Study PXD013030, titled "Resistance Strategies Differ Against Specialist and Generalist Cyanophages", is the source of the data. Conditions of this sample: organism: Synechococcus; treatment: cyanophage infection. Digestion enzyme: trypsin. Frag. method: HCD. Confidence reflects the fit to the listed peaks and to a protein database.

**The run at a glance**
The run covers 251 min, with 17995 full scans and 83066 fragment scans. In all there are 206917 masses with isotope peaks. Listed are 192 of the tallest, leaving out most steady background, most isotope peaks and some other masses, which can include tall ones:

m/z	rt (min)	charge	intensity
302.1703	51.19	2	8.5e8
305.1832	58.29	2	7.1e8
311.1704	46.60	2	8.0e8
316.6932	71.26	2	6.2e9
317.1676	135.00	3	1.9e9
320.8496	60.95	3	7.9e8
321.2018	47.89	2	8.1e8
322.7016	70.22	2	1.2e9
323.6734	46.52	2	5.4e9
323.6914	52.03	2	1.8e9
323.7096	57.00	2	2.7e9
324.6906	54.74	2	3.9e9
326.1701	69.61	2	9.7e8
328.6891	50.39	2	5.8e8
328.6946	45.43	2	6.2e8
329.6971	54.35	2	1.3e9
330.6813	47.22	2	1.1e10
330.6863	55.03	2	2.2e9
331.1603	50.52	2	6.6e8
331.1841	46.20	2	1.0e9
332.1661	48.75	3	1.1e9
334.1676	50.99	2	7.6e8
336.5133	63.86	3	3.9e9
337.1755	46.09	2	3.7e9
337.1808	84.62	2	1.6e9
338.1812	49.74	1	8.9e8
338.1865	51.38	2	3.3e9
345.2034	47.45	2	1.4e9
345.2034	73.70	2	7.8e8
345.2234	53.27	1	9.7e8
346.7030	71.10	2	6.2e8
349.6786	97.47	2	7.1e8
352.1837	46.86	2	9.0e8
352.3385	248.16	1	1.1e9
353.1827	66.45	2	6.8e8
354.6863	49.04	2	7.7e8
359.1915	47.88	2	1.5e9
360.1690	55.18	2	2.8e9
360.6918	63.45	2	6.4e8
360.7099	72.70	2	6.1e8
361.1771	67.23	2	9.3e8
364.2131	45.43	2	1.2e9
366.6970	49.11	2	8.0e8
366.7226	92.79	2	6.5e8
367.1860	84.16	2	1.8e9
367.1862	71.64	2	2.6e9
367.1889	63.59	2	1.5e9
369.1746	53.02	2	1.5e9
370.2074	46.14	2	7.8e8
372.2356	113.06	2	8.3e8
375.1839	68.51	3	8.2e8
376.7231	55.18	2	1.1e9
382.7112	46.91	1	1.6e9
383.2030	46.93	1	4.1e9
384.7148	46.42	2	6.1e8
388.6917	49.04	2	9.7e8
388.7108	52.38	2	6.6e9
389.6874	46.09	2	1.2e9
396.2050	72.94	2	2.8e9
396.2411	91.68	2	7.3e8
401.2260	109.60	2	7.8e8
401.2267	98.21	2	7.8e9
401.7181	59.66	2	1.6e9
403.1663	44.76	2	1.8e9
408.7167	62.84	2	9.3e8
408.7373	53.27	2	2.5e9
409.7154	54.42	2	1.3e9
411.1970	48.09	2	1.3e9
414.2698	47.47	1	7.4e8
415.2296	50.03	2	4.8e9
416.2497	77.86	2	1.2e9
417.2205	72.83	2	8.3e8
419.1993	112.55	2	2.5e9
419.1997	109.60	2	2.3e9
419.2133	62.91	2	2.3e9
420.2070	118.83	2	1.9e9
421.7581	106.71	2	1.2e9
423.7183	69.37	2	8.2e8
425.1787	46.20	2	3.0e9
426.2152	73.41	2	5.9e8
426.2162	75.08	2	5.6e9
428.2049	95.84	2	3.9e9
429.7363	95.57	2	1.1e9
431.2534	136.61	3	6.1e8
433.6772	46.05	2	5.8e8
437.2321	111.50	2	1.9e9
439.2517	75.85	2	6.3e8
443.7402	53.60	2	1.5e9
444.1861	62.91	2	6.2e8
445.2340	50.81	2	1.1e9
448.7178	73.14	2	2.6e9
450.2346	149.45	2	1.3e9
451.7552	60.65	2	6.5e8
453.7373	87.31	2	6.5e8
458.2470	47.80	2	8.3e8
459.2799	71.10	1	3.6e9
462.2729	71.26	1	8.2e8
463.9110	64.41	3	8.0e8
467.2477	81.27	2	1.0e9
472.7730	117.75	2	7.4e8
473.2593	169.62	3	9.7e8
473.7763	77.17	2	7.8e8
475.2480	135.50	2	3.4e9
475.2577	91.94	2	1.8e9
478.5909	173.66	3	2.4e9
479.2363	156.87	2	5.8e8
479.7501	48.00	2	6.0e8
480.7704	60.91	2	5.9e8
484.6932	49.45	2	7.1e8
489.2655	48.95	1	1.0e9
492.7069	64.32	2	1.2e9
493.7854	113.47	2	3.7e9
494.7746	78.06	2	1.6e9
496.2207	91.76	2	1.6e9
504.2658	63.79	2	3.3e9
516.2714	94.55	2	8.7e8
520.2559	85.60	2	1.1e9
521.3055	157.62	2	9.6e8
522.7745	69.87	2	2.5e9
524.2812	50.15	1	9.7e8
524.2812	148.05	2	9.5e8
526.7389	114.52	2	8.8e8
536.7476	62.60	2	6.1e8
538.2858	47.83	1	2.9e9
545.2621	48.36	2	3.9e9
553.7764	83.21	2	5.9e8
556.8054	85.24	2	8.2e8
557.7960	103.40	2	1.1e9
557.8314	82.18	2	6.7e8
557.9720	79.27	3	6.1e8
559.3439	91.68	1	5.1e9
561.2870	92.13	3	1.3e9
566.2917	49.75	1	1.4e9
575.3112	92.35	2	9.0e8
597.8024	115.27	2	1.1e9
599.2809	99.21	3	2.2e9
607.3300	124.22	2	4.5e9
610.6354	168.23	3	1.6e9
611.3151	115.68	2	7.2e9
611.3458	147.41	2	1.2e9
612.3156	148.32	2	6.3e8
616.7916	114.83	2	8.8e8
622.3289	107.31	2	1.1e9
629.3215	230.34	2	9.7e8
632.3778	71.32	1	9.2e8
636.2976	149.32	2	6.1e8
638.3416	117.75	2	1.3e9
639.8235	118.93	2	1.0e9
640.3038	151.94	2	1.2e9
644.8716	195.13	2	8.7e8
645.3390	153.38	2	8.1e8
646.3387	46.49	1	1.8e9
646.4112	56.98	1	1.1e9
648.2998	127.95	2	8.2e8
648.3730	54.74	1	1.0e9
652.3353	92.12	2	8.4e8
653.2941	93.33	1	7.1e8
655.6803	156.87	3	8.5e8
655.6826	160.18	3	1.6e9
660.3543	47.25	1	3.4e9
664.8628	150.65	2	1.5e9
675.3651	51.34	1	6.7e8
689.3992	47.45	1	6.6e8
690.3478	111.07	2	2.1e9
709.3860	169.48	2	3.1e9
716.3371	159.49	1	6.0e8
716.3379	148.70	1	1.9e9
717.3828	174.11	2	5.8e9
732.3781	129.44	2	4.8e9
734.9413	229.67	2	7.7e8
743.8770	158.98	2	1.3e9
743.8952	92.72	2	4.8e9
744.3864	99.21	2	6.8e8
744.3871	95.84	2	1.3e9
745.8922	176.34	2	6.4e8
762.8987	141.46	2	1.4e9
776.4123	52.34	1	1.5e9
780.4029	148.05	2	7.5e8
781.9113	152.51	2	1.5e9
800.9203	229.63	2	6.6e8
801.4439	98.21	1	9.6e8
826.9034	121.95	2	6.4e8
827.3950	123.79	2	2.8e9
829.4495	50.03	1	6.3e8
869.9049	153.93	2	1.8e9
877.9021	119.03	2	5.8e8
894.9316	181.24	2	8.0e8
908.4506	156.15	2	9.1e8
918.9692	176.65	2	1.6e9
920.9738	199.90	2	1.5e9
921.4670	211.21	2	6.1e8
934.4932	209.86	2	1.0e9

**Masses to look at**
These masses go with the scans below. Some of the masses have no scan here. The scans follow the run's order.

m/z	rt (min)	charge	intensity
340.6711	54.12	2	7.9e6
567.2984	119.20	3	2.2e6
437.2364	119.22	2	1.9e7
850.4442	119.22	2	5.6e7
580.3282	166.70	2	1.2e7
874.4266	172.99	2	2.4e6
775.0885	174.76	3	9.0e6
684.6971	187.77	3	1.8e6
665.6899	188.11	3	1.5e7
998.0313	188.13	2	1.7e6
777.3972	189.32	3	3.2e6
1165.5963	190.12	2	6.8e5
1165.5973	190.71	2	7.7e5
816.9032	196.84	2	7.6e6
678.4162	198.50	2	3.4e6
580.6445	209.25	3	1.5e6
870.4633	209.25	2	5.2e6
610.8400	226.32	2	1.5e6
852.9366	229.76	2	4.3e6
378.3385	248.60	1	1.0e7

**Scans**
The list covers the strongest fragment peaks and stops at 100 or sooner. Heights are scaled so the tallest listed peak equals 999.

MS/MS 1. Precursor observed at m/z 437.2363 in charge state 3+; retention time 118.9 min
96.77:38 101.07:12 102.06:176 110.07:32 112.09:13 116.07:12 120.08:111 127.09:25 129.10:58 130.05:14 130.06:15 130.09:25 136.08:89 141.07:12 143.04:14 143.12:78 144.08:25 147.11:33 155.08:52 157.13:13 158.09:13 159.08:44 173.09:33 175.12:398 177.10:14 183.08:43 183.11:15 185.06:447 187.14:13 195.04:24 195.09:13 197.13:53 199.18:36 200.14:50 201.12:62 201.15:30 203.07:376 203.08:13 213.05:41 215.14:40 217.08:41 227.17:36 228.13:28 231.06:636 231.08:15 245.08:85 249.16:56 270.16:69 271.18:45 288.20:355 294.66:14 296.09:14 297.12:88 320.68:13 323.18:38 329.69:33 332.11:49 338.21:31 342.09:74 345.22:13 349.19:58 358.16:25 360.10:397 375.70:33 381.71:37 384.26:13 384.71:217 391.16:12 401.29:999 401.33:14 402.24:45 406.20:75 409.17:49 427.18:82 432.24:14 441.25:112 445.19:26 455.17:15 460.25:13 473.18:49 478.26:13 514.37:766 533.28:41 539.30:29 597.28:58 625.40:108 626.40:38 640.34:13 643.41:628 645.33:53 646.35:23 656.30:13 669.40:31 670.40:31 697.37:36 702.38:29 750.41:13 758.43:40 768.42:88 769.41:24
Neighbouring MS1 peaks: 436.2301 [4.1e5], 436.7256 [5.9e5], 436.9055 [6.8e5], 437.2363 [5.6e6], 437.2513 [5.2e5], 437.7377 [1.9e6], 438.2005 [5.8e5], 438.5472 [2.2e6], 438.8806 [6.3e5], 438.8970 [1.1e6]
Match: EANLLAGTHGIGR isolated at M+1
Estimated probability: 85%
Lower-ranked matches: none in contention
Labelled peaks: y1 = 175.12 | y3 = 345.22 | y4 = 402.24 | y5 = 539.30 | y5++ = 270.16 | y6 = 640.34 | y6++ = 320.68 | y7 = 697.37 | y7++ = 349.19 | y8 = 768.42 | y8++ = 384.71 | y9++ = 441.25 | y1-NH3 = 158.09 | y8-H2O = 750.41 | y8-H2O++ = 375.70 | y9-H2O++ = 432.24 | b2-H2O = 183.08 | b3-H2O = 297.12 | a1 = 102.06 | a2 = 173.09 | imm(H) = 110.07 | imm(R-NH3) = 112.09

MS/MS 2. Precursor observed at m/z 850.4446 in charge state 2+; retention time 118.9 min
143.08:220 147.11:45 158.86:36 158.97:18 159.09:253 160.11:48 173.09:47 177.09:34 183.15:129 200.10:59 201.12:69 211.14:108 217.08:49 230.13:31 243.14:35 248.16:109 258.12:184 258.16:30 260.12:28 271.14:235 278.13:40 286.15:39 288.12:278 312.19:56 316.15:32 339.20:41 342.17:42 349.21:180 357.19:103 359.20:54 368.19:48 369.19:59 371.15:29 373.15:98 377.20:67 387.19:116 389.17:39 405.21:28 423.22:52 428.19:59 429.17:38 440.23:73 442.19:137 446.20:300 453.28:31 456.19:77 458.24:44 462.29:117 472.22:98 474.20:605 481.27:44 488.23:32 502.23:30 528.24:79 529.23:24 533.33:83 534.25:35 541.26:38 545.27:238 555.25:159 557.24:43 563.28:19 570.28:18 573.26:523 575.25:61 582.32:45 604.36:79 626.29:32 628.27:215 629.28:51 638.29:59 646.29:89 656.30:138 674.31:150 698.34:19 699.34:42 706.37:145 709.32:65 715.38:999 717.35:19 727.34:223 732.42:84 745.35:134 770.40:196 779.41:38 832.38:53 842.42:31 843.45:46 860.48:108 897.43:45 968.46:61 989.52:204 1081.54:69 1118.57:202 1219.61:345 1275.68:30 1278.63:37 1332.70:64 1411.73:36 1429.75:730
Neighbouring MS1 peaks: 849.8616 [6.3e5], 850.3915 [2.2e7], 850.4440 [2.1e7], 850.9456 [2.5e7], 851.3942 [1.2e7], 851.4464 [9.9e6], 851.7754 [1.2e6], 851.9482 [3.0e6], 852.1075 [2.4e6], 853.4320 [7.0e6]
Match: AAQPLTEEQQAALTTK
Estimated probability: 99%
Lower-ranked matches: none in contention
Labelled peaks: y1 = 147.11 | y2 = 248.16 | y3 = 349.21 | y4 = 462.29 | y5 = 533.33 | y6 = 604.36 | y7 = 732.42 | y8 = 860.48 | y9 = 989.52 | y10 = 1118.57 | y11 = 1219.61 | y12 = 1332.70 | y13 = 1429.75 | y13++ = 715.38 | y14++ = 779.41 | b2 = 143.08 | b3 = 271.14 | b4 = 368.19 | b5 = 481.27 | b6 = 582.32 | b9 = 968.46 | y8-NH3 = 843.45 | y13-H2O = 1411.73 | y13-H2O++ = 706.37 | y14-H2O++ = 770.40 | a3 = 243.14 | a5 = 453.28 | internal PL-CO = 183.15 | internal AQ = 200.10 | internal PL = 211.14 | internal PLT = 312.19 | internal QPL = 339.20 | internal PLTEE = 570.28 | internal PLTEEQ = 698.34

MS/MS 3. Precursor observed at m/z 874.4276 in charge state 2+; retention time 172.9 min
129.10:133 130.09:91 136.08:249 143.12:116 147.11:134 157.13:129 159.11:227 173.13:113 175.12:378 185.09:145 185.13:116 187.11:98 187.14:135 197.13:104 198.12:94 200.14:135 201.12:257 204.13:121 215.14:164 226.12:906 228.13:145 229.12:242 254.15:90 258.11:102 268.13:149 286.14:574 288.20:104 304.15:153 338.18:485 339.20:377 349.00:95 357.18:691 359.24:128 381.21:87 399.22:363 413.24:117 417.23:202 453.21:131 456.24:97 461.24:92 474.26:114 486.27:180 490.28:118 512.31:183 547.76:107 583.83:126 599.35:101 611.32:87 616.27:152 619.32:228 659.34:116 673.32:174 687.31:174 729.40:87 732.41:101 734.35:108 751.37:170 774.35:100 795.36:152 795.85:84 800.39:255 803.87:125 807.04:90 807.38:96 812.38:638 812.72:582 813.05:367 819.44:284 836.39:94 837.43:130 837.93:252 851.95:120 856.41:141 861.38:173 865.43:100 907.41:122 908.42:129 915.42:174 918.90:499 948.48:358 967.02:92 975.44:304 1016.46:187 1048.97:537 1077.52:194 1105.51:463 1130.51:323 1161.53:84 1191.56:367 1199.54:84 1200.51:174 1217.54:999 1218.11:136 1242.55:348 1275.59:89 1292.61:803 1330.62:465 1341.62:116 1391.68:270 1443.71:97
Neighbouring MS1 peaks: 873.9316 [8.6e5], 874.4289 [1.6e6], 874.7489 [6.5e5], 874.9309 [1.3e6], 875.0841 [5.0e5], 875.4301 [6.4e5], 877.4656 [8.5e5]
Match: TTTLLSNTDLAYDYR isolated at M+1
Estimated probability: 99%
Lower-ranked matches: none in contention
Labelled peaks: y1 = 175.12 | y2 = 338.18 | y3 = 453.21 | y4 = 616.27 | y5 = 687.31 | y6 = 800.39 | y7 = 915.42 | y8 = 1016.46 | y9 = 1130.51 | y10 = 1217.54 | y11 = 1330.62 | y12 = 1443.71 | b3 = 304.15 | b4 = 417.23 | y10-NH3 = 1200.51 | b2-H2O = 185.09 | b3-H2O = 286.14 | b4-H2O = 399.22 | b5-H2O = 512.31 | imm(Y) = 136.08

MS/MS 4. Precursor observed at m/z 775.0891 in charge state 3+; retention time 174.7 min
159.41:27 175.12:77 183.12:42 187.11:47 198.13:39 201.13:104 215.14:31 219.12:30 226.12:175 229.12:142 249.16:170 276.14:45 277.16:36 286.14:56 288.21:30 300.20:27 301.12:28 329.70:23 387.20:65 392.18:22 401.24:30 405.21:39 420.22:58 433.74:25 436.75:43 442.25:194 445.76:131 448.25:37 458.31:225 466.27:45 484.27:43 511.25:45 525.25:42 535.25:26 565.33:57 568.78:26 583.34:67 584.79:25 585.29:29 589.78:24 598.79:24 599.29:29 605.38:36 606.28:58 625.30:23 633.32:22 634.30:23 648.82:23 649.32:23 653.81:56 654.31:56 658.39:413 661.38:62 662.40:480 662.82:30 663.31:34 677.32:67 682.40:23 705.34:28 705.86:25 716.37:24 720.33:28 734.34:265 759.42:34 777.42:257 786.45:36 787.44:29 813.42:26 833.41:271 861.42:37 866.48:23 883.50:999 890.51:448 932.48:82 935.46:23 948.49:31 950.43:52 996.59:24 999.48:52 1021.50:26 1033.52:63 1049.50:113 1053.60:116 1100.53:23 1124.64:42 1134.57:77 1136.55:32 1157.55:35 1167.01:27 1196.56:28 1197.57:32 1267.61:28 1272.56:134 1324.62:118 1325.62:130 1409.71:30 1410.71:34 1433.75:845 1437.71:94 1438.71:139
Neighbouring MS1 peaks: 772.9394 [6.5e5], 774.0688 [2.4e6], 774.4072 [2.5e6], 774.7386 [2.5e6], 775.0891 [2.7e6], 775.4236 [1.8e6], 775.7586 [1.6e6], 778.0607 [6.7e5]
Match: not identified

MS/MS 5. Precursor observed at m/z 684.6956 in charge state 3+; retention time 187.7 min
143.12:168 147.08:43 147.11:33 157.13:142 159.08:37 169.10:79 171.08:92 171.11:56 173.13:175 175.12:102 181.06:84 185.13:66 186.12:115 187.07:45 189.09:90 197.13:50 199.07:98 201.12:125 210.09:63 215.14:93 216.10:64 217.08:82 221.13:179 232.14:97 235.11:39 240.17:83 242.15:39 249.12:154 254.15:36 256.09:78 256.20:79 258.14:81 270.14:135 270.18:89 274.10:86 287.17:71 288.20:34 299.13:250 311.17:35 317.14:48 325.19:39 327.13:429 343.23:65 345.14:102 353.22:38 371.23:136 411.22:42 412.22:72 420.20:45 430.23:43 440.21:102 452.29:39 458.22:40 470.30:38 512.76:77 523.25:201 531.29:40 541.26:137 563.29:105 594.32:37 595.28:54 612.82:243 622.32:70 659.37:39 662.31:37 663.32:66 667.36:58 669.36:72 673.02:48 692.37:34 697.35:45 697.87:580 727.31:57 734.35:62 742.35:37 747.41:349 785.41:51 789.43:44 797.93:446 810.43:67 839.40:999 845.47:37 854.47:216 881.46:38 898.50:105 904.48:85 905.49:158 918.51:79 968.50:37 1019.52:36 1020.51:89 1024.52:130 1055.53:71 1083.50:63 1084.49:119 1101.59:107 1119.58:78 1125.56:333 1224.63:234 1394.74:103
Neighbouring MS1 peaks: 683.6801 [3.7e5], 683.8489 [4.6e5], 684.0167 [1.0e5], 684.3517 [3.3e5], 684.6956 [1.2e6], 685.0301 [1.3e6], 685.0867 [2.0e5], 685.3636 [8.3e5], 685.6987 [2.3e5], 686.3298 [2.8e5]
Match: ESGALTVGIVTK[Carbamidomethyl]PFSFEGR
Estimated probability: 90%
Lower-ranked matches: none in contention
Labelled peaks: y1 = 175.12 | y2 = 232.14 | y5 = 595.28 | y6 = 742.35 | y7 = 839.40 | y7++ = 420.20 | y8 = 1024.52 | y8++ = 512.76 | y9 = 1125.56 | y9++ = 563.29 | y10 = 1224.63 | y10++ = 612.82 | y11++ = 669.36 | y12 = 1394.74 | y12++ = 697.87 | y13++ = 747.41 | y14++ = 797.93 | y15++ = 854.47 | b2 = 217.08 | b3 = 274.10 | b4 = 345.14 | b5 = 458.22 | y15-H2O++ = 845.47 | b2-H2O = 199.07 | b3-H2O = 256.09 | b4-H2O = 327.13 | b5-H2O = 440.21 | b6-H2O = 541.26 | b8-H2O = 697.35 | b9-H2O = 810.43 | a2 = 189.09 | a4 = 317.14 | a5 = 430.23 | internal GI-CO = 143.12 | internal AL-CO = 157.13 | internal EG-CO = 159.08 | internal GI = 171.11 | internal TV-CO = 173.13 | internal AL = 185.13 | internal EG = 187.07 | internal LT-H2O = 197.13 | internal TV = 201.12 | internal LT = 215.14 | internal SGA = 216.10 | internal FS = 235.11 | internal GAL = 242.15 | internal TVG = 258.14 | internal VGI = 270.18 | internal TK[Carbamidomethyl] = 287.17 | internal LTVG = 371.23 | internal TK[Carbamidomethyl]PF = 531.29

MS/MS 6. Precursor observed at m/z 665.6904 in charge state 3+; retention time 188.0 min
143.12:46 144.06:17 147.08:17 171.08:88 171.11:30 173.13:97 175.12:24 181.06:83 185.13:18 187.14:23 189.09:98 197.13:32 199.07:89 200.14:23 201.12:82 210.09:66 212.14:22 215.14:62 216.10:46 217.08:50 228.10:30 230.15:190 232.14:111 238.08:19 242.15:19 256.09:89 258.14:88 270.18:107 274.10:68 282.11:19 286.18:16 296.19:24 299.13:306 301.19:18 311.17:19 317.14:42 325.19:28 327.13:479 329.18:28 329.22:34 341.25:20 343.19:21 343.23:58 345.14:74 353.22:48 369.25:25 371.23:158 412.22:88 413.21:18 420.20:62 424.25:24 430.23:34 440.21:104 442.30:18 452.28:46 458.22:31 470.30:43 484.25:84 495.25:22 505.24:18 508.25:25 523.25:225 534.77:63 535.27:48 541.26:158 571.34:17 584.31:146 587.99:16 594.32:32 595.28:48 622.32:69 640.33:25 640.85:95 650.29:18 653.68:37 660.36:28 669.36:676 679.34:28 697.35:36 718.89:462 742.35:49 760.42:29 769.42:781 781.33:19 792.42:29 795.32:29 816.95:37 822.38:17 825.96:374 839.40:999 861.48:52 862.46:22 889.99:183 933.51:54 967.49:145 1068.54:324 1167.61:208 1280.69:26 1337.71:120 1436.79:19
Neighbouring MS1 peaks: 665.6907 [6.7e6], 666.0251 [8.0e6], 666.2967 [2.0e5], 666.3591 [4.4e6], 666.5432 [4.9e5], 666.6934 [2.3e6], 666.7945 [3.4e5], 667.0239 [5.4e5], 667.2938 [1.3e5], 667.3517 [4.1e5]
Compared with scan 5, this peptide measures about 57.02 Da lighter. Shared peaks include that scan's b4, b5, y1, y2, y5, y6, y7 and y7++. Moved by the same mass, divided by the ion's charge: scan 5's y8 to 967.49, y8++ to 484.25, y9 to 1068.54, y9++ to 534.77, y10 to 1167.61.
Match: ESGALTVGIVTKPFSFEGR
Estimated probability: 99%
Lower-ranked matches: none in contention
Labelled peaks: y1 = 175.12 | y2 = 232.14 | y4 = 508.25 | y5 = 595.28 | y6 = 742.35 | y7 = 839.40 | y7++ = 420.20 | y8 = 967.49 | y8++ = 484.25 | y9 = 1068.54 | y9++ = 534.77 | y10 = 1167.61 | y10++ = 584.31 | y11 = 1280.69 | y11++ = 640.85 | y12 = 1337.71 | y12++ = 669.36 | y13 = 1436.79 | y13++ = 718.89 | y14++ = 769.42 | y15++ = 825.96 | y16++ = 861.48 | y17++ = 889.99 | y18++ = 933.51 | b2 = 217.08 | b3 = 274.10 | b4 = 345.14 | b5 = 458.22 | y7-NH3 = 822.38 | y12-H2O++ = 660.36 | y14-H2O++ = 760.42 | y15-H2O++ = 816.95 | b2-H2O = 199.07 | b3-H2O = 256.09 | b4-H2O = 327.13 | b5-H2O = 440.21 | b6-H2O = 541.26 | b7-H2O = 640.33 | b8-H2O = 697.35 | a2 = 189.09 | a4 = 317.14 | a5 = 430.23 | internal GI-CO = 143.12 | internal GI = 171.11 | internal TV-CO = 173.13 | internal AL = 185.13 | internal LT-CO = 187.14 | internal LT-H2O = 197.13 | internal TV = 201.12 | internal TK-H2O = 212.14 | internal LT = 215.14 | internal SGA = 216.10 | internal TK = 230.15 | internal GAL = 242.15 | internal TVG = 258.14 | internal VGI = 270.18 | internal ALT = 286.18 | internal SGAL = 329.18 | internal VTK = 329.22 | internal GALT = 343.19 | internal VGIV = 369.25 | internal LTVG = 371.23 | internal IVTK = 442.30

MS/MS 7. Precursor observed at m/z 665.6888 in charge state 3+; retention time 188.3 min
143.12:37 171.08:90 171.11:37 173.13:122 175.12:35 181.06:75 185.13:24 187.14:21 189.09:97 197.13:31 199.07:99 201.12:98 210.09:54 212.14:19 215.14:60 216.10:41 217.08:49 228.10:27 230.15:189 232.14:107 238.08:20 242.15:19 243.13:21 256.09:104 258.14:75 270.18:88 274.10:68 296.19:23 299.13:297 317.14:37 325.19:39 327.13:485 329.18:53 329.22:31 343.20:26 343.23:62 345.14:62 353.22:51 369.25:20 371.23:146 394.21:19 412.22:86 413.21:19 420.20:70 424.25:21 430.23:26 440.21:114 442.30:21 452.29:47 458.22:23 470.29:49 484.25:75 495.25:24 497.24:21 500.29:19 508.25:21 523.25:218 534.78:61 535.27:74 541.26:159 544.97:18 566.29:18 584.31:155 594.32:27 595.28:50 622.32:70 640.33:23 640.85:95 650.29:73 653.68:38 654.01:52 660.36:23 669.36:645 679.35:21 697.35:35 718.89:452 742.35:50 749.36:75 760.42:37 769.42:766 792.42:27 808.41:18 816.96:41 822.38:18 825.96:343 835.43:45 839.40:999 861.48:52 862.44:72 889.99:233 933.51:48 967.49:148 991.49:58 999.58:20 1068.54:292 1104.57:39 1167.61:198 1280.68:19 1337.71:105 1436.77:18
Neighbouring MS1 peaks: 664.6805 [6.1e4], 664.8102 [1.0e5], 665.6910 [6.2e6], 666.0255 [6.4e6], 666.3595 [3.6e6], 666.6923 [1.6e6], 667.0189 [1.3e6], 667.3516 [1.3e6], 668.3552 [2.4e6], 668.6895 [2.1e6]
The same precursor as scan 6 and at about the same time. The peaks in common include scan 6's y12++, y13, y13++, y14++, y15++, y16++, y17++ and y18++.
Match: ESGALTVGIVTKPFSFEGR
Estimated probability: 99%
Lower-ranked matches: none in contention
Labelled peaks: y1 = 175.12 | y2 = 232.14 | y4 = 508.25 | y5 = 595.28 | y6 = 742.35 | y7 = 839.40 | y7++ = 420.20 | y8 = 967.49 | y8++ = 484.25 | y9 = 1068.54 | y9++ = 534.78 | y10 = 1167.61 | y10++ = 584.31 | y11++ = 640.85 | y12 = 1337.71 | y12++ = 669.36 | y13 = 1436.77 | y13++ = 718.89 | y14++ = 769.42 | y15++ = 825.96 | y16++ = 861.48 | y17++ = 889.99 | y18++ = 933.51 | b2 = 217.08 | b3 = 274.10 | b4 = 345.14 | b5 = 458.22 | y7-NH3 = 822.38 | y12-H2O++ = 660.36 | y14-H2O++ = 760.42 | y15-H2O++ = 816.96 | b2-H2O = 199.07 | b3-H2O = 256.09 | b4-H2O = 327.13 | b5-H2O = 440.21 | b6-H2O = 541.26 | b7-H2O = 640.33 | b8-H2O = 697.35 | a2 = 189.09 | a4 = 317.14 | a5 = 430.23 | internal GI-CO = 143.12 | internal GI = 171.11 | internal TV-CO = 173.13 | internal AL = 185.13 | internal LT-CO = 187.14 | internal LT-H2O = 197.13 | internal TV = 201.12 | internal TK-H2O = 212.14 | internal LT = 215.14 | internal SGA = 216.10 | internal TK = 230.15 | internal GAL = 242.15 | internal TVG = 258.14 | internal VGI = 270.18 | internal SGAL = 329.18 | internal VTK = 329.22 | internal GALT = 343.20 | internal LTVG = 371.23 | internal IVTK = 442.30

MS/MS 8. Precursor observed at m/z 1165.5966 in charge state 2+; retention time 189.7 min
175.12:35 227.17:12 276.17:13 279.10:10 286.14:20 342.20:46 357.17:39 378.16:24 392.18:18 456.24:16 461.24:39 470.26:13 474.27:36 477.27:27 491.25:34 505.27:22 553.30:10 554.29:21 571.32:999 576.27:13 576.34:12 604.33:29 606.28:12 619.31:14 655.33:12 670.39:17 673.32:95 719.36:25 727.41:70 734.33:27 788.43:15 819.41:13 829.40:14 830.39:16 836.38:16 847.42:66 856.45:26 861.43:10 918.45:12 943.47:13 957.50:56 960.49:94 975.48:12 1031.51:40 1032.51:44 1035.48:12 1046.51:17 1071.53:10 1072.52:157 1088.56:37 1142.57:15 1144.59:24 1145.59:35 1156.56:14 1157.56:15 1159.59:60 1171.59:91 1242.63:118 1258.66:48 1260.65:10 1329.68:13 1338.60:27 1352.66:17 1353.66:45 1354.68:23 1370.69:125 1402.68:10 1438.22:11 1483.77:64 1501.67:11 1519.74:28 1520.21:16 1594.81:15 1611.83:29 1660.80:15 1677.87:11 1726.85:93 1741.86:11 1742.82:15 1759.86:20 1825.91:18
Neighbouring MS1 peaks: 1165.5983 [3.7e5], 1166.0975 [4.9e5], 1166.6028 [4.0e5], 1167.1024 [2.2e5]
Match: ILDYVDQLQAVDTEGVPPTTR
Estimated probability: 99%
Lower-ranked matches: none in contention
Labelled peaks: y1 = 175.12 | y2 = 276.17 | y4 = 474.27 | y5 = 571.32 | y7 = 727.41 | y8 = 856.45 | y9 = 957.50 | y10 = 1072.52 | y11 = 1171.59 | y12 = 1242.63 | y13 = 1370.69 | y14 = 1483.77 | y15 = 1611.83 | y16 = 1726.85 | y17 = 1825.91 | b2 = 227.17 | b3 = 342.20 | b4 = 505.27 | b5 = 604.33 | b6 = 719.36 | b7 = 847.42 | b9 = 1088.56 | b10 = 1159.59 | b11 = 1258.66 | b15 = 1660.80 | b16 = 1759.86 | y5-H2O = 553.30 | y5-NH3 = 554.29 | y13-NH3 = 1353.66 | y15-NH3 = 1594.81 | b7-H2O = 829.40 | b7-NH3 = 830.39 | b8-NH3 = 943.47 | b9-NH3 = 1071.53 | b10-NH3 = 1142.57 | b16-H2O = 1741.86 | a4 = 477.27 | a5 = 576.34 | internal DY = 279.10 | internal AVD = 286.14 | internal DQL = 357.17 | internal DYV = 378.16 | internal LDY = 392.18 | internal VDQL = 456.24 | internal LDYV = 491.25

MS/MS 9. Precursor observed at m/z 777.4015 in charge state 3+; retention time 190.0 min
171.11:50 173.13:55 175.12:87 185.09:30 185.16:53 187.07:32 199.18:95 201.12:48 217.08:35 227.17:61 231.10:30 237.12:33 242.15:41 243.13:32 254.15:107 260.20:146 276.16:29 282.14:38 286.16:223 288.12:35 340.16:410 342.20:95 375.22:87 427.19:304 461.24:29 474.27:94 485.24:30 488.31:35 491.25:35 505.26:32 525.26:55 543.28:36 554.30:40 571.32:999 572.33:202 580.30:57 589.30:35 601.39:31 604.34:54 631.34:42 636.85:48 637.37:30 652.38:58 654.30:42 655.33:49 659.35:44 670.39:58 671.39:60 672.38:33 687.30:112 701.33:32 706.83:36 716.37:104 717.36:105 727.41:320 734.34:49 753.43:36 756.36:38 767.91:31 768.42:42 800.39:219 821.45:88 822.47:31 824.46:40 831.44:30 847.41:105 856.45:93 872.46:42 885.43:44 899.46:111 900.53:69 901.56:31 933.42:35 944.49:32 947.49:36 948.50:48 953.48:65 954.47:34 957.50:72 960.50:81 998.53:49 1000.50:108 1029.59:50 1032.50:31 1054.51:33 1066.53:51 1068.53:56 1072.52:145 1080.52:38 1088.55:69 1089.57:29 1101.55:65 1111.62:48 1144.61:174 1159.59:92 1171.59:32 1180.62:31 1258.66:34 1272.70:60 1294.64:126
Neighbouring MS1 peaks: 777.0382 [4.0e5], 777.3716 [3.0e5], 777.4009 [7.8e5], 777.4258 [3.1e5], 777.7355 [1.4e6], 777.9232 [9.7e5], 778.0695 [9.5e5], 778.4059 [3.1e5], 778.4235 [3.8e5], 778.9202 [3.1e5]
The same neutral mass as scan 8, at another charge and at about the same time. Recurring here: scan 8's y2, y4, y5, y7, y8, y9, y10 and y11.
Match: ILDYVDQLQAVDTEGVPPTTR
Estimated probability: 99%
Lower-ranked matches: none in contention
Labelled peaks: y1 = 175.12 | y2 = 276.16 | y4 = 474.27 | y5 = 571.32 | y5++ = 286.16 | y6 = 670.39 | y7 = 727.41 | y8 = 856.45 | y9 = 957.50 | y10 = 1072.52 | y11 = 1171.59 | b2 = 227.17 | b3 = 342.20 | b4 = 505.26 | b5 = 604.34 | b7 = 847.41 | b8 = 960.50 | b9 = 1088.55 | b10 = 1159.59 | b11 = 1258.66 | y5-NH3 = 554.30 | y6-H2O = 652.38 | y10-H2O = 1054.51 | a2 = 199.18 | internal GVP = 254.15 | internal TEG = 288.12 | internal LDYV = 491.25

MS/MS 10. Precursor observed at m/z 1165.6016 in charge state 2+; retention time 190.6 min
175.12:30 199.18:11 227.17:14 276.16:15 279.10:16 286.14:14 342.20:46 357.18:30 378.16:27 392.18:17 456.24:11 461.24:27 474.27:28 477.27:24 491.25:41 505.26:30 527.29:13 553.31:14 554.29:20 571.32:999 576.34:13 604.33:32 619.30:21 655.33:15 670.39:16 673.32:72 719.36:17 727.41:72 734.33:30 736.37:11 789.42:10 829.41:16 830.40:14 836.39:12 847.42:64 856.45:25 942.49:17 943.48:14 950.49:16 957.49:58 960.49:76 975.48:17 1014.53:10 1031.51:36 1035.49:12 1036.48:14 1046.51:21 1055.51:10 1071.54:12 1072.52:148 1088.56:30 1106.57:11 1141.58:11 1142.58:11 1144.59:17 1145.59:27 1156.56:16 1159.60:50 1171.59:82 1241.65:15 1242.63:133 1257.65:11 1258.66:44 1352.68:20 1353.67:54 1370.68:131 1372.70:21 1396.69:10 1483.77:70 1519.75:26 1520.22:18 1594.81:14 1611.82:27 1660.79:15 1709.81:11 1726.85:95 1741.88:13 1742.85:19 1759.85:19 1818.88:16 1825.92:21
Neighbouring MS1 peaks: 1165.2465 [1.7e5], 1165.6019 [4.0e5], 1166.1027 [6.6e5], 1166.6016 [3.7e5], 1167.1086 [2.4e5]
Same neutral mass as scan 9, in a different charge state. Shared peaks include scan 9's y4, y5, y6, y7, y8, y9, y10 and y11.
Match: ILDYVDQLQAVDTEGVPPTTR
Estimated probability: 90%
Lower-ranked matches: none in contention
Labelled peaks: y1 = 175.12 | y2 = 276.16 | y4 = 474.27 | y5 = 571.32 | y6 = 670.39 | y7 = 727.41 | y8 = 856.45 | y9 = 957.49 | y10 = 1072.52 | y11 = 1171.59 | y12 = 1242.63 | y13 = 1370.68 | y14 = 1483.77 | y15 = 1611.82 | y16 = 1726.85 | y17 = 1825.92 | b2 = 227.17 | b3 = 342.20 | b4 = 505.26 | b5 = 604.33 | b6 = 719.36 | b7 = 847.42 | b9 = 1088.56 | b10 = 1159.60 | b11 = 1258.66 | b15 = 1660.79 | b16 = 1759.85 | y5-H2O = 553.31 | y5-NH3 = 554.29 | y10-NH3 = 1055.51 | y13-H2O = 1352.68 | y13-NH3 = 1353.67 | y15-NH3 = 1594.81 | y16-NH3 = 1709.81 | b7-H2O = 829.41 | b7-NH3 = 830.40 | b8-H2O = 942.49 | b8-NH3 = 943.48 | b9-NH3 = 1071.54 | b10-H2O = 1141.58 | b16-NH3 = 1742.85 | a2 = 199.18 | a4 = 477.27 | a5 = 576.34 | internal DY = 279.10 | internal AVD = 286.14 | internal DQL = 357.18 | internal DYV = 378.16 | internal LDY = 392.18 | internal VDQL = 456.24 | internal LDYV = 491.25 | b10-H2O M+1 = 1142.58

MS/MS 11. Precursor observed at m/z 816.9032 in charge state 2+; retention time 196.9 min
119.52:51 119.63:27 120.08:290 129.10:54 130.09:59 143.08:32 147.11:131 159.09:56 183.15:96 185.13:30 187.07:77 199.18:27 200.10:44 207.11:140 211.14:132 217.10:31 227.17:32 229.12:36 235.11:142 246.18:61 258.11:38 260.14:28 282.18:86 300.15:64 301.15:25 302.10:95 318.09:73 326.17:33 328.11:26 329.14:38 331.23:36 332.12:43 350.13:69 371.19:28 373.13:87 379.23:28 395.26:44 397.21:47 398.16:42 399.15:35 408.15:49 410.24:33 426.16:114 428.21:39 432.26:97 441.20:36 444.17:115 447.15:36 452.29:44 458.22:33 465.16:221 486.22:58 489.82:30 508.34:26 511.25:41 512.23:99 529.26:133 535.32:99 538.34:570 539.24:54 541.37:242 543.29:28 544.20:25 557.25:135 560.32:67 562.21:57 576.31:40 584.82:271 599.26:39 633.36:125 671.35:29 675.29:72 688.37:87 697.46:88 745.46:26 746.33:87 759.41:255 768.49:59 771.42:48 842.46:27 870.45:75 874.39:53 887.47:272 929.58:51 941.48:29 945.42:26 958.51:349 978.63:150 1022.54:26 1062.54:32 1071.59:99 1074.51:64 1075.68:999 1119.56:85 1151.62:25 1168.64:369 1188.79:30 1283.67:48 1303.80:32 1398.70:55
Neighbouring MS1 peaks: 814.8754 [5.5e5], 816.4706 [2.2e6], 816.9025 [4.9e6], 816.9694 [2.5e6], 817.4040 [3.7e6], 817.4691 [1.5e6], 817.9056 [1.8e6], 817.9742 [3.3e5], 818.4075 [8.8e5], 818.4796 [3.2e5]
Match: FSDDPLAQAQQWVK
Estimated probability: 99%
Lower-ranked matches: none in contention
Labelled peaks: y1 = 147.11 | y2 = 246.18 | y3 = 432.26 | y4 = 560.32 | y5 = 688.37 | y6 = 759.41 | y7 = 887.47 | y8 = 958.51 | y9 = 1071.59 | y10 = 1168.64 | y10++ = 584.82 | y11 = 1283.67 | y12 = 1398.70 | b2 = 235.11 | b3 = 350.13 | b4 = 465.16 | b5 = 562.21 | b6 = 675.29 | b7 = 746.33 | b8 = 874.39 | b9 = 945.42 | y1-H2O = 129.10 | y1-NH3 = 130.09 | y4-NH3 = 543.29 | y5-NH3 = 671.35 | y7-NH3 = 870.45 | y8-NH3 = 941.48 | y10-NH3 = 1151.62 | y10-NH3++ = 576.31 | b2-H2O = 217.10 | b3-H2O = 332.12 | b4-H2O = 447.15 | b5-H2O = 544.20 | a2 = 207.11 | internal PL-CO = 183.15 | internal LA = 185.13 | internal PL = 211.14 | internal PLA = 282.18 | internal SDD = 318.09 | internal DPL = 326.17 | internal DDP = 328.11 | internal DPLA = 397.21 | internal DDPL = 441.20 | imm(F) = 120.08 | imm(W) = 159.09
Looks chimeric with: AAGEDLPPLAGVPIAIK, charge 2, m/z 816.47; its peaks: b2 = 143.08 | b3 = 200.10 | b4 = 329.14 | y3 = 331.23 | b5 = 444.17 | y5 = 541.37 | b6 = 557.25 | y7 = 697.46 | y8 = 768.49 | y10 = 978.63 | y11 = 1075.68 | y13 = 1303.80

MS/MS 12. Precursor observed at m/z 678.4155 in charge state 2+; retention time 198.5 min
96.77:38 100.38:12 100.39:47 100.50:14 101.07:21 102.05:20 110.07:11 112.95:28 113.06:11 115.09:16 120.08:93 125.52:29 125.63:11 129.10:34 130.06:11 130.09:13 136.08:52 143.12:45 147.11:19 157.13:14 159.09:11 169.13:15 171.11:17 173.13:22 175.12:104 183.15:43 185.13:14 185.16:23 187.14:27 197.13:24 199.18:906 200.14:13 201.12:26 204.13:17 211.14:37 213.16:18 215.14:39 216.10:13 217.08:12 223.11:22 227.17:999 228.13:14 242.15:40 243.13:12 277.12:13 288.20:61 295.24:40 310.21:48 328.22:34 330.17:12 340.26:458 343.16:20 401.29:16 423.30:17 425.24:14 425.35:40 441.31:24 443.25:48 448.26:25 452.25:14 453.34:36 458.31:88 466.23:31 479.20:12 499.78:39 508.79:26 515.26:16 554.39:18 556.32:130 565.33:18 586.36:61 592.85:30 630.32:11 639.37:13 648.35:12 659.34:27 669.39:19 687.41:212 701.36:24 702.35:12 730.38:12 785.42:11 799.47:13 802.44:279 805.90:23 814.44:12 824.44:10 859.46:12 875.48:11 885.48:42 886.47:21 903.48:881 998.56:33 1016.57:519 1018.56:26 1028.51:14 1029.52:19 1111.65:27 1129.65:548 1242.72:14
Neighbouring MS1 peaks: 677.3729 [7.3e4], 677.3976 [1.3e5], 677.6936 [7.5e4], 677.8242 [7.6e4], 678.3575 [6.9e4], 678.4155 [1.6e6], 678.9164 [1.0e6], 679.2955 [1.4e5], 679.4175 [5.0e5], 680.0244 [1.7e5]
Match: LILLTDTQGILR
Estimated probability: 99%
Lower-ranked matches: none in contention
Labelled peaks: y1 = 175.12 | y2 = 288.20 | y3 = 401.29 | y4 = 458.31 | y5 = 586.36 | y6 = 687.41 | y7 = 802.44 | y8 = 903.48 | y8++ = 452.25 | y9 = 1016.57 | y9++ = 508.79 | y10 = 1129.65 | y10++ = 565.33 | b2 = 227.17 | b3 = 340.26 | b4 = 453.34 | b5 = 554.39 | y6-H2O = 669.39 | y8-H2O = 885.48 | y8-NH3 = 886.47 | y8-H2O++ = 443.25 | y9-H2O = 998.56 | y9-H2O++ = 499.78 | y10-H2O = 1111.65 | y10-H2O++ = 556.32 | a2 = 199.18 | a4 = 425.35 | internal GI-CO = 143.12 | internal GI = 171.11 | internal LT-CO = 187.14 | internal LT-H2O = 197.13 | internal LT = 215.14 | internal TD = 217.08 | internal LLT-H2O = 310.21 | internal LLT = 328.22 | internal LTD = 330.17 | internal ILLT = 441.31 | imm(Q) = 101.07

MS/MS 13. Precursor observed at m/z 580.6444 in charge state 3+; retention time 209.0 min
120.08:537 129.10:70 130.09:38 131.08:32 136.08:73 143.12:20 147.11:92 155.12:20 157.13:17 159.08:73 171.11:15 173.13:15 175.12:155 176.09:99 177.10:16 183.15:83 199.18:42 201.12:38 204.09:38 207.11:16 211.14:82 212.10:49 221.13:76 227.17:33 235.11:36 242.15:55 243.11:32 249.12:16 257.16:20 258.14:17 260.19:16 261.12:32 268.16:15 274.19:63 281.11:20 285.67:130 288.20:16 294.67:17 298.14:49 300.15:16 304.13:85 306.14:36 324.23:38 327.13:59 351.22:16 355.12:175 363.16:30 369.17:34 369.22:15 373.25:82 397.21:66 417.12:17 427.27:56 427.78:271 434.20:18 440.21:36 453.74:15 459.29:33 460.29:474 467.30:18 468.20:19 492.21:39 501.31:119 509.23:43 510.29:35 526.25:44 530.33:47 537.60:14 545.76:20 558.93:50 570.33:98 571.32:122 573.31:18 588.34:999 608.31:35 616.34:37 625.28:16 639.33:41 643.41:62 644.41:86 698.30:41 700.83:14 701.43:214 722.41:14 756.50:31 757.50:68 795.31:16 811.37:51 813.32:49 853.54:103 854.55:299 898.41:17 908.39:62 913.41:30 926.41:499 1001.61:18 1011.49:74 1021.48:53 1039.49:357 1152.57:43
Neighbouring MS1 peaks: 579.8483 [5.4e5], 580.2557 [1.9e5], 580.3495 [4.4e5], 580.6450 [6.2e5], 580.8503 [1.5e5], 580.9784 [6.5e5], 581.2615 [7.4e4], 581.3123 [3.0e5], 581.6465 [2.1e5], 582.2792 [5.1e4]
Match: LPLGEEGDDLIQSVVR
Estimated probability: 99%
Lower-ranked matches: none in contention
Labelled peaks: y1 = 175.12 | y2 = 274.19 | y3 = 373.25 | y4 = 460.29 | y5 = 588.34 | y5++ = 294.67 | y6 = 701.43 | y6++ = 351.22 | b2 = 211.14 | b3 = 324.23 | b5 = 510.29 | b6 = 639.33 | b8 = 811.37 | b9 = 926.41 | b10 = 1039.49 | b11 = 1152.57 | y2-NH3 = 257.16 | y5-H2O = 570.33 | y5-NH3 = 571.32 | y5-H2O++ = 285.67 | b10-H2O = 1021.48 | a2 = 183.15 | a9 = 898.41 | a10 = 1011.49 | internal LG-CO = 143.12 | internal LG = 171.11 | internal LI-CO = 199.18 | internal LI = 227.17 | internal IQ = 242.15 | internal PLG = 268.16 | internal LGE = 300.15 | internal PLGE = 397.21 | internal EGDD = 417.12 | internal PLGEE = 526.25

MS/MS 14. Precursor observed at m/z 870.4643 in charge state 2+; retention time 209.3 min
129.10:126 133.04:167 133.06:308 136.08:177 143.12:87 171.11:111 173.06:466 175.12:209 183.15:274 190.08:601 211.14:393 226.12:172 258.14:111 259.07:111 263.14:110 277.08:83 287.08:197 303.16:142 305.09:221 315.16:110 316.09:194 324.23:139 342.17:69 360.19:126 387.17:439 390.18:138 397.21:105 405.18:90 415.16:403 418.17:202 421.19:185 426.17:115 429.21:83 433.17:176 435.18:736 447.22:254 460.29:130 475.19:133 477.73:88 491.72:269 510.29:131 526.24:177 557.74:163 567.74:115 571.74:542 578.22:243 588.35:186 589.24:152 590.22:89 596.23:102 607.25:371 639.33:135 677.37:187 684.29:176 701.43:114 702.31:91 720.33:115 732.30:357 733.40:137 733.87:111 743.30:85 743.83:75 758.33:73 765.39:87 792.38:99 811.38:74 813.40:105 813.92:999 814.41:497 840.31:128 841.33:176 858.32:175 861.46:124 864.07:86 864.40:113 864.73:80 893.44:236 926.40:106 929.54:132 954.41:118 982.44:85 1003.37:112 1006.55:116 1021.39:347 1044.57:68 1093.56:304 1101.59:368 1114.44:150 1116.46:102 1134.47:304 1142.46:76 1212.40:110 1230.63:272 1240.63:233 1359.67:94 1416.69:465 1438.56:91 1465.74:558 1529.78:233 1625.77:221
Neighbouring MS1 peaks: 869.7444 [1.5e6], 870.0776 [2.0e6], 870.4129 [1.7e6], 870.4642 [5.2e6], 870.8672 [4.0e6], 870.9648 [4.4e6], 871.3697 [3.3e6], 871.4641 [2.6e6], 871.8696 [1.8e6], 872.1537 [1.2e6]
Same neutral mass as scan 13, in a different charge state and at about the same time. Recurring here: that scan's b5, b6, b8, b9, y1, y4, y5 and y6.
Match: LPLGEEGDDLIQSVVR
Estimated probability: 99%
Lower-ranked matches: none in contention
Labelled peaks: y1 = 175.12 | y4 = 460.29 | y5 = 588.35 | y6 = 701.43 | y8 = 929.54 | y9 = 1044.57 | y10 = 1101.59 | y11 = 1230.63 | y12 = 1359.67 | y13 = 1416.69 | y14 = 1529.78 | y14++ = 765.39 | y15++ = 813.92 | b2 = 211.14 | b3 = 324.23 | b5 = 510.29 | b6 = 639.33 | b8 = 811.38 | b9 = 926.40 | a2 = 183.15 | parent-H2O++ = 861.46 | internal QSV = 315.16 | internal PLGE = 397.21

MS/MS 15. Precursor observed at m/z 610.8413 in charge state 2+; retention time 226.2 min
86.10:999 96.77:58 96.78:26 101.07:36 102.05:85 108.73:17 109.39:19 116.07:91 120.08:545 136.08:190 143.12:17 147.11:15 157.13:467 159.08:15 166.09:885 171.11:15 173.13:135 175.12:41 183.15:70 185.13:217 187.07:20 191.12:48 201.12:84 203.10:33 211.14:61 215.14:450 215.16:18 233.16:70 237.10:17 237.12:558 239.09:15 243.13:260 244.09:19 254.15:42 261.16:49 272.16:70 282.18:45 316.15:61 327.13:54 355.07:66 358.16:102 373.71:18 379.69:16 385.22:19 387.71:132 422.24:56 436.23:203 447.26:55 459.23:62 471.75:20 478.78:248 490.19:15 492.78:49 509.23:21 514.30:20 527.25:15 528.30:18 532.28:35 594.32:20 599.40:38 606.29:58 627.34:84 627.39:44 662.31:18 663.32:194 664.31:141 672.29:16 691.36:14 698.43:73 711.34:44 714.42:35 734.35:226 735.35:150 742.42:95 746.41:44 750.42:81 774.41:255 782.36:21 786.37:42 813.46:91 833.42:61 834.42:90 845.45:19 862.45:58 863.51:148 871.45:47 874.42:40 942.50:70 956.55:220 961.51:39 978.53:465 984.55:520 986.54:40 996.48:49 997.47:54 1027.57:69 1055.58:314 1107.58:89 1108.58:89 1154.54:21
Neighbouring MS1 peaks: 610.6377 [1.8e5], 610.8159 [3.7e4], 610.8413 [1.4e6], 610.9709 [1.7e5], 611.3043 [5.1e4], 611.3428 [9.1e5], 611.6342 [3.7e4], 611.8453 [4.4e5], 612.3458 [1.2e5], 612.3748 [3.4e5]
Match: LEDIRFPIAF
Estimated probability: 90%
Lower-ranked matches: none in contention
Labelled peaks: y1 = 166.09 | y2 = 237.12 | y4 = 447.26 | y5 = 594.32 | y6 = 750.42 | y7 = 863.51 | y8 = 978.53 | y9 = 1107.58 | b2 = 243.13 | b3 = 358.16 | b5 = 627.34 | b6 = 774.41 | b6++ = 387.71 | b7++ = 436.23 | b8 = 984.55 | b8++ = 492.78 | b9 = 1055.58 | b9++ = 528.30 | y8-NH3 = 961.51 | a2 = 215.14 | a8 = 956.55 | internal IA-CO = 157.13 | internal PI-CO = 183.15 | internal IA = 185.13 | internal PI = 211.14 | internal PIA = 282.18 | internal DIR = 385.22 | internal DIRF = 532.28 | imm(L/I) = 86.10 | imm(E) = 102.05 | imm(F) = 120.08 | y9 M+1 = 1108.58

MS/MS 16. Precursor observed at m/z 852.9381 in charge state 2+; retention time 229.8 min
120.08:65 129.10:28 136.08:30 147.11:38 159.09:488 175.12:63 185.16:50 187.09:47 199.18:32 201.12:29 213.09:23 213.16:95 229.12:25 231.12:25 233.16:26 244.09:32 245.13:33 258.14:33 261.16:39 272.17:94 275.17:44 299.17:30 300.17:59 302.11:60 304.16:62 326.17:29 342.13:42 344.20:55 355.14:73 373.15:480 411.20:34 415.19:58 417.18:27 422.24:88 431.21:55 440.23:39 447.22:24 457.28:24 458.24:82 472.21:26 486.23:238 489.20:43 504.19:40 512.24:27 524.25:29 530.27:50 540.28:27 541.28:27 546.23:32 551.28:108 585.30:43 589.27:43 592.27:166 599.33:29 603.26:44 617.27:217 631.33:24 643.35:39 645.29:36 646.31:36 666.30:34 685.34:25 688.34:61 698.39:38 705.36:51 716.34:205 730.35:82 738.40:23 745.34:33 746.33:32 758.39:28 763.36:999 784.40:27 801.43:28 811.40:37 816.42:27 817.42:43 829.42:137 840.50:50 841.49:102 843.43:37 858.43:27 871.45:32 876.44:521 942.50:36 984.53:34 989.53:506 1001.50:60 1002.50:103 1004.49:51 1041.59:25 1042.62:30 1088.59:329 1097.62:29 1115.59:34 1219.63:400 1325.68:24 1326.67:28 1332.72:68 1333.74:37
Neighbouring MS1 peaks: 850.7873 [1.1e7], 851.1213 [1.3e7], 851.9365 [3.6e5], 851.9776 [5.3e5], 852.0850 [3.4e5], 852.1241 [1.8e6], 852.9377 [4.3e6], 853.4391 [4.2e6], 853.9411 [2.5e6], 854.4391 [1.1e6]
Match: ADWIMVLLPDEFQK
Estimated probability: 99%
Lower-ranked matches: none in contention
Labelled peaks: y1 = 147.11 | y2 = 275.17 | y3 = 422.24 | y4 = 551.28 | y5 = 666.30 | y6 = 763.36 | y7 = 876.44 | y8 = 989.53 | y9 = 1088.59 | y10 = 1219.63 | y11 = 1332.72 | y13++ = 817.42 | b3 = 373.15 | b4 = 486.23 | b5 = 617.27 | b6 = 716.34 | b7 = 829.42 | b8 = 942.50 | y1-H2O = 129.10 | y2-NH3 = 258.14 | y6-H2O = 745.34 | y6-NH3 = 746.33 | y7-H2O = 858.43 | b3-H2O = 355.14 | a4 = 458.24 | a6 = 688.34 | a7 = 801.43 | internal VL-CO = 185.16 | internal PD = 213.09 | internal VL = 213.16 | internal MV = 231.12 | internal IM = 245.13 | internal WI-CO = 272.17 | internal WI = 300.17 | internal DW = 302.11 | internal LPD = 326.17 | internal PDE = 342.13 | internal IMV = 344.20 | internal DWI = 415.19 | internal WIM = 431.21 | internal IMVL = 457.28 | internal PDEF = 489.20 | internal DWIM = 546.23 | imm(F) = 120.08 | imm(W) = 159.09

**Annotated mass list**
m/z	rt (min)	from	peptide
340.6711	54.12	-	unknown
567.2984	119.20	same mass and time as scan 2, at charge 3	AAQPLTEEQQAALTTK
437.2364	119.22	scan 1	EANLLAGTHGIGR isolated at M+1
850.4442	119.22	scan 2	AAQPLTEEQQAALTTK
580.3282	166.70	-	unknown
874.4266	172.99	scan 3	TTTLLSNTDLAYDYR isolated at M+1
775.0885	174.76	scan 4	unknown
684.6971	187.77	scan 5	ESGALTVGIVTK[Carbamidomethyl]PFSFEGR
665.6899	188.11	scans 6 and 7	ESGALTVGIVTKPFSFEGR
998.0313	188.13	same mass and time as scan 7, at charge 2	ESGALTVGIVTKPFSFEGR
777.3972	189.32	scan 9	ILDYVDQLQAVDTEGVPPTTR
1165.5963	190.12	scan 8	ILDYVDQLQAVDTEGVPPTTR
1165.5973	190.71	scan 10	ILDYVDQLQAVDTEGVPPTTR
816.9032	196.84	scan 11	FSDDPLAQAQQWVK
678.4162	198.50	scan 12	LILLTDTQGILR
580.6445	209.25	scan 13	LPLGEEGDDLIQSVVR
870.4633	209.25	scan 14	LPLGEEGDDLIQSVVR
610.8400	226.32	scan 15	LEDIRFPIAF
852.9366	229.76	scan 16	ADWIMVLLPDEFQK
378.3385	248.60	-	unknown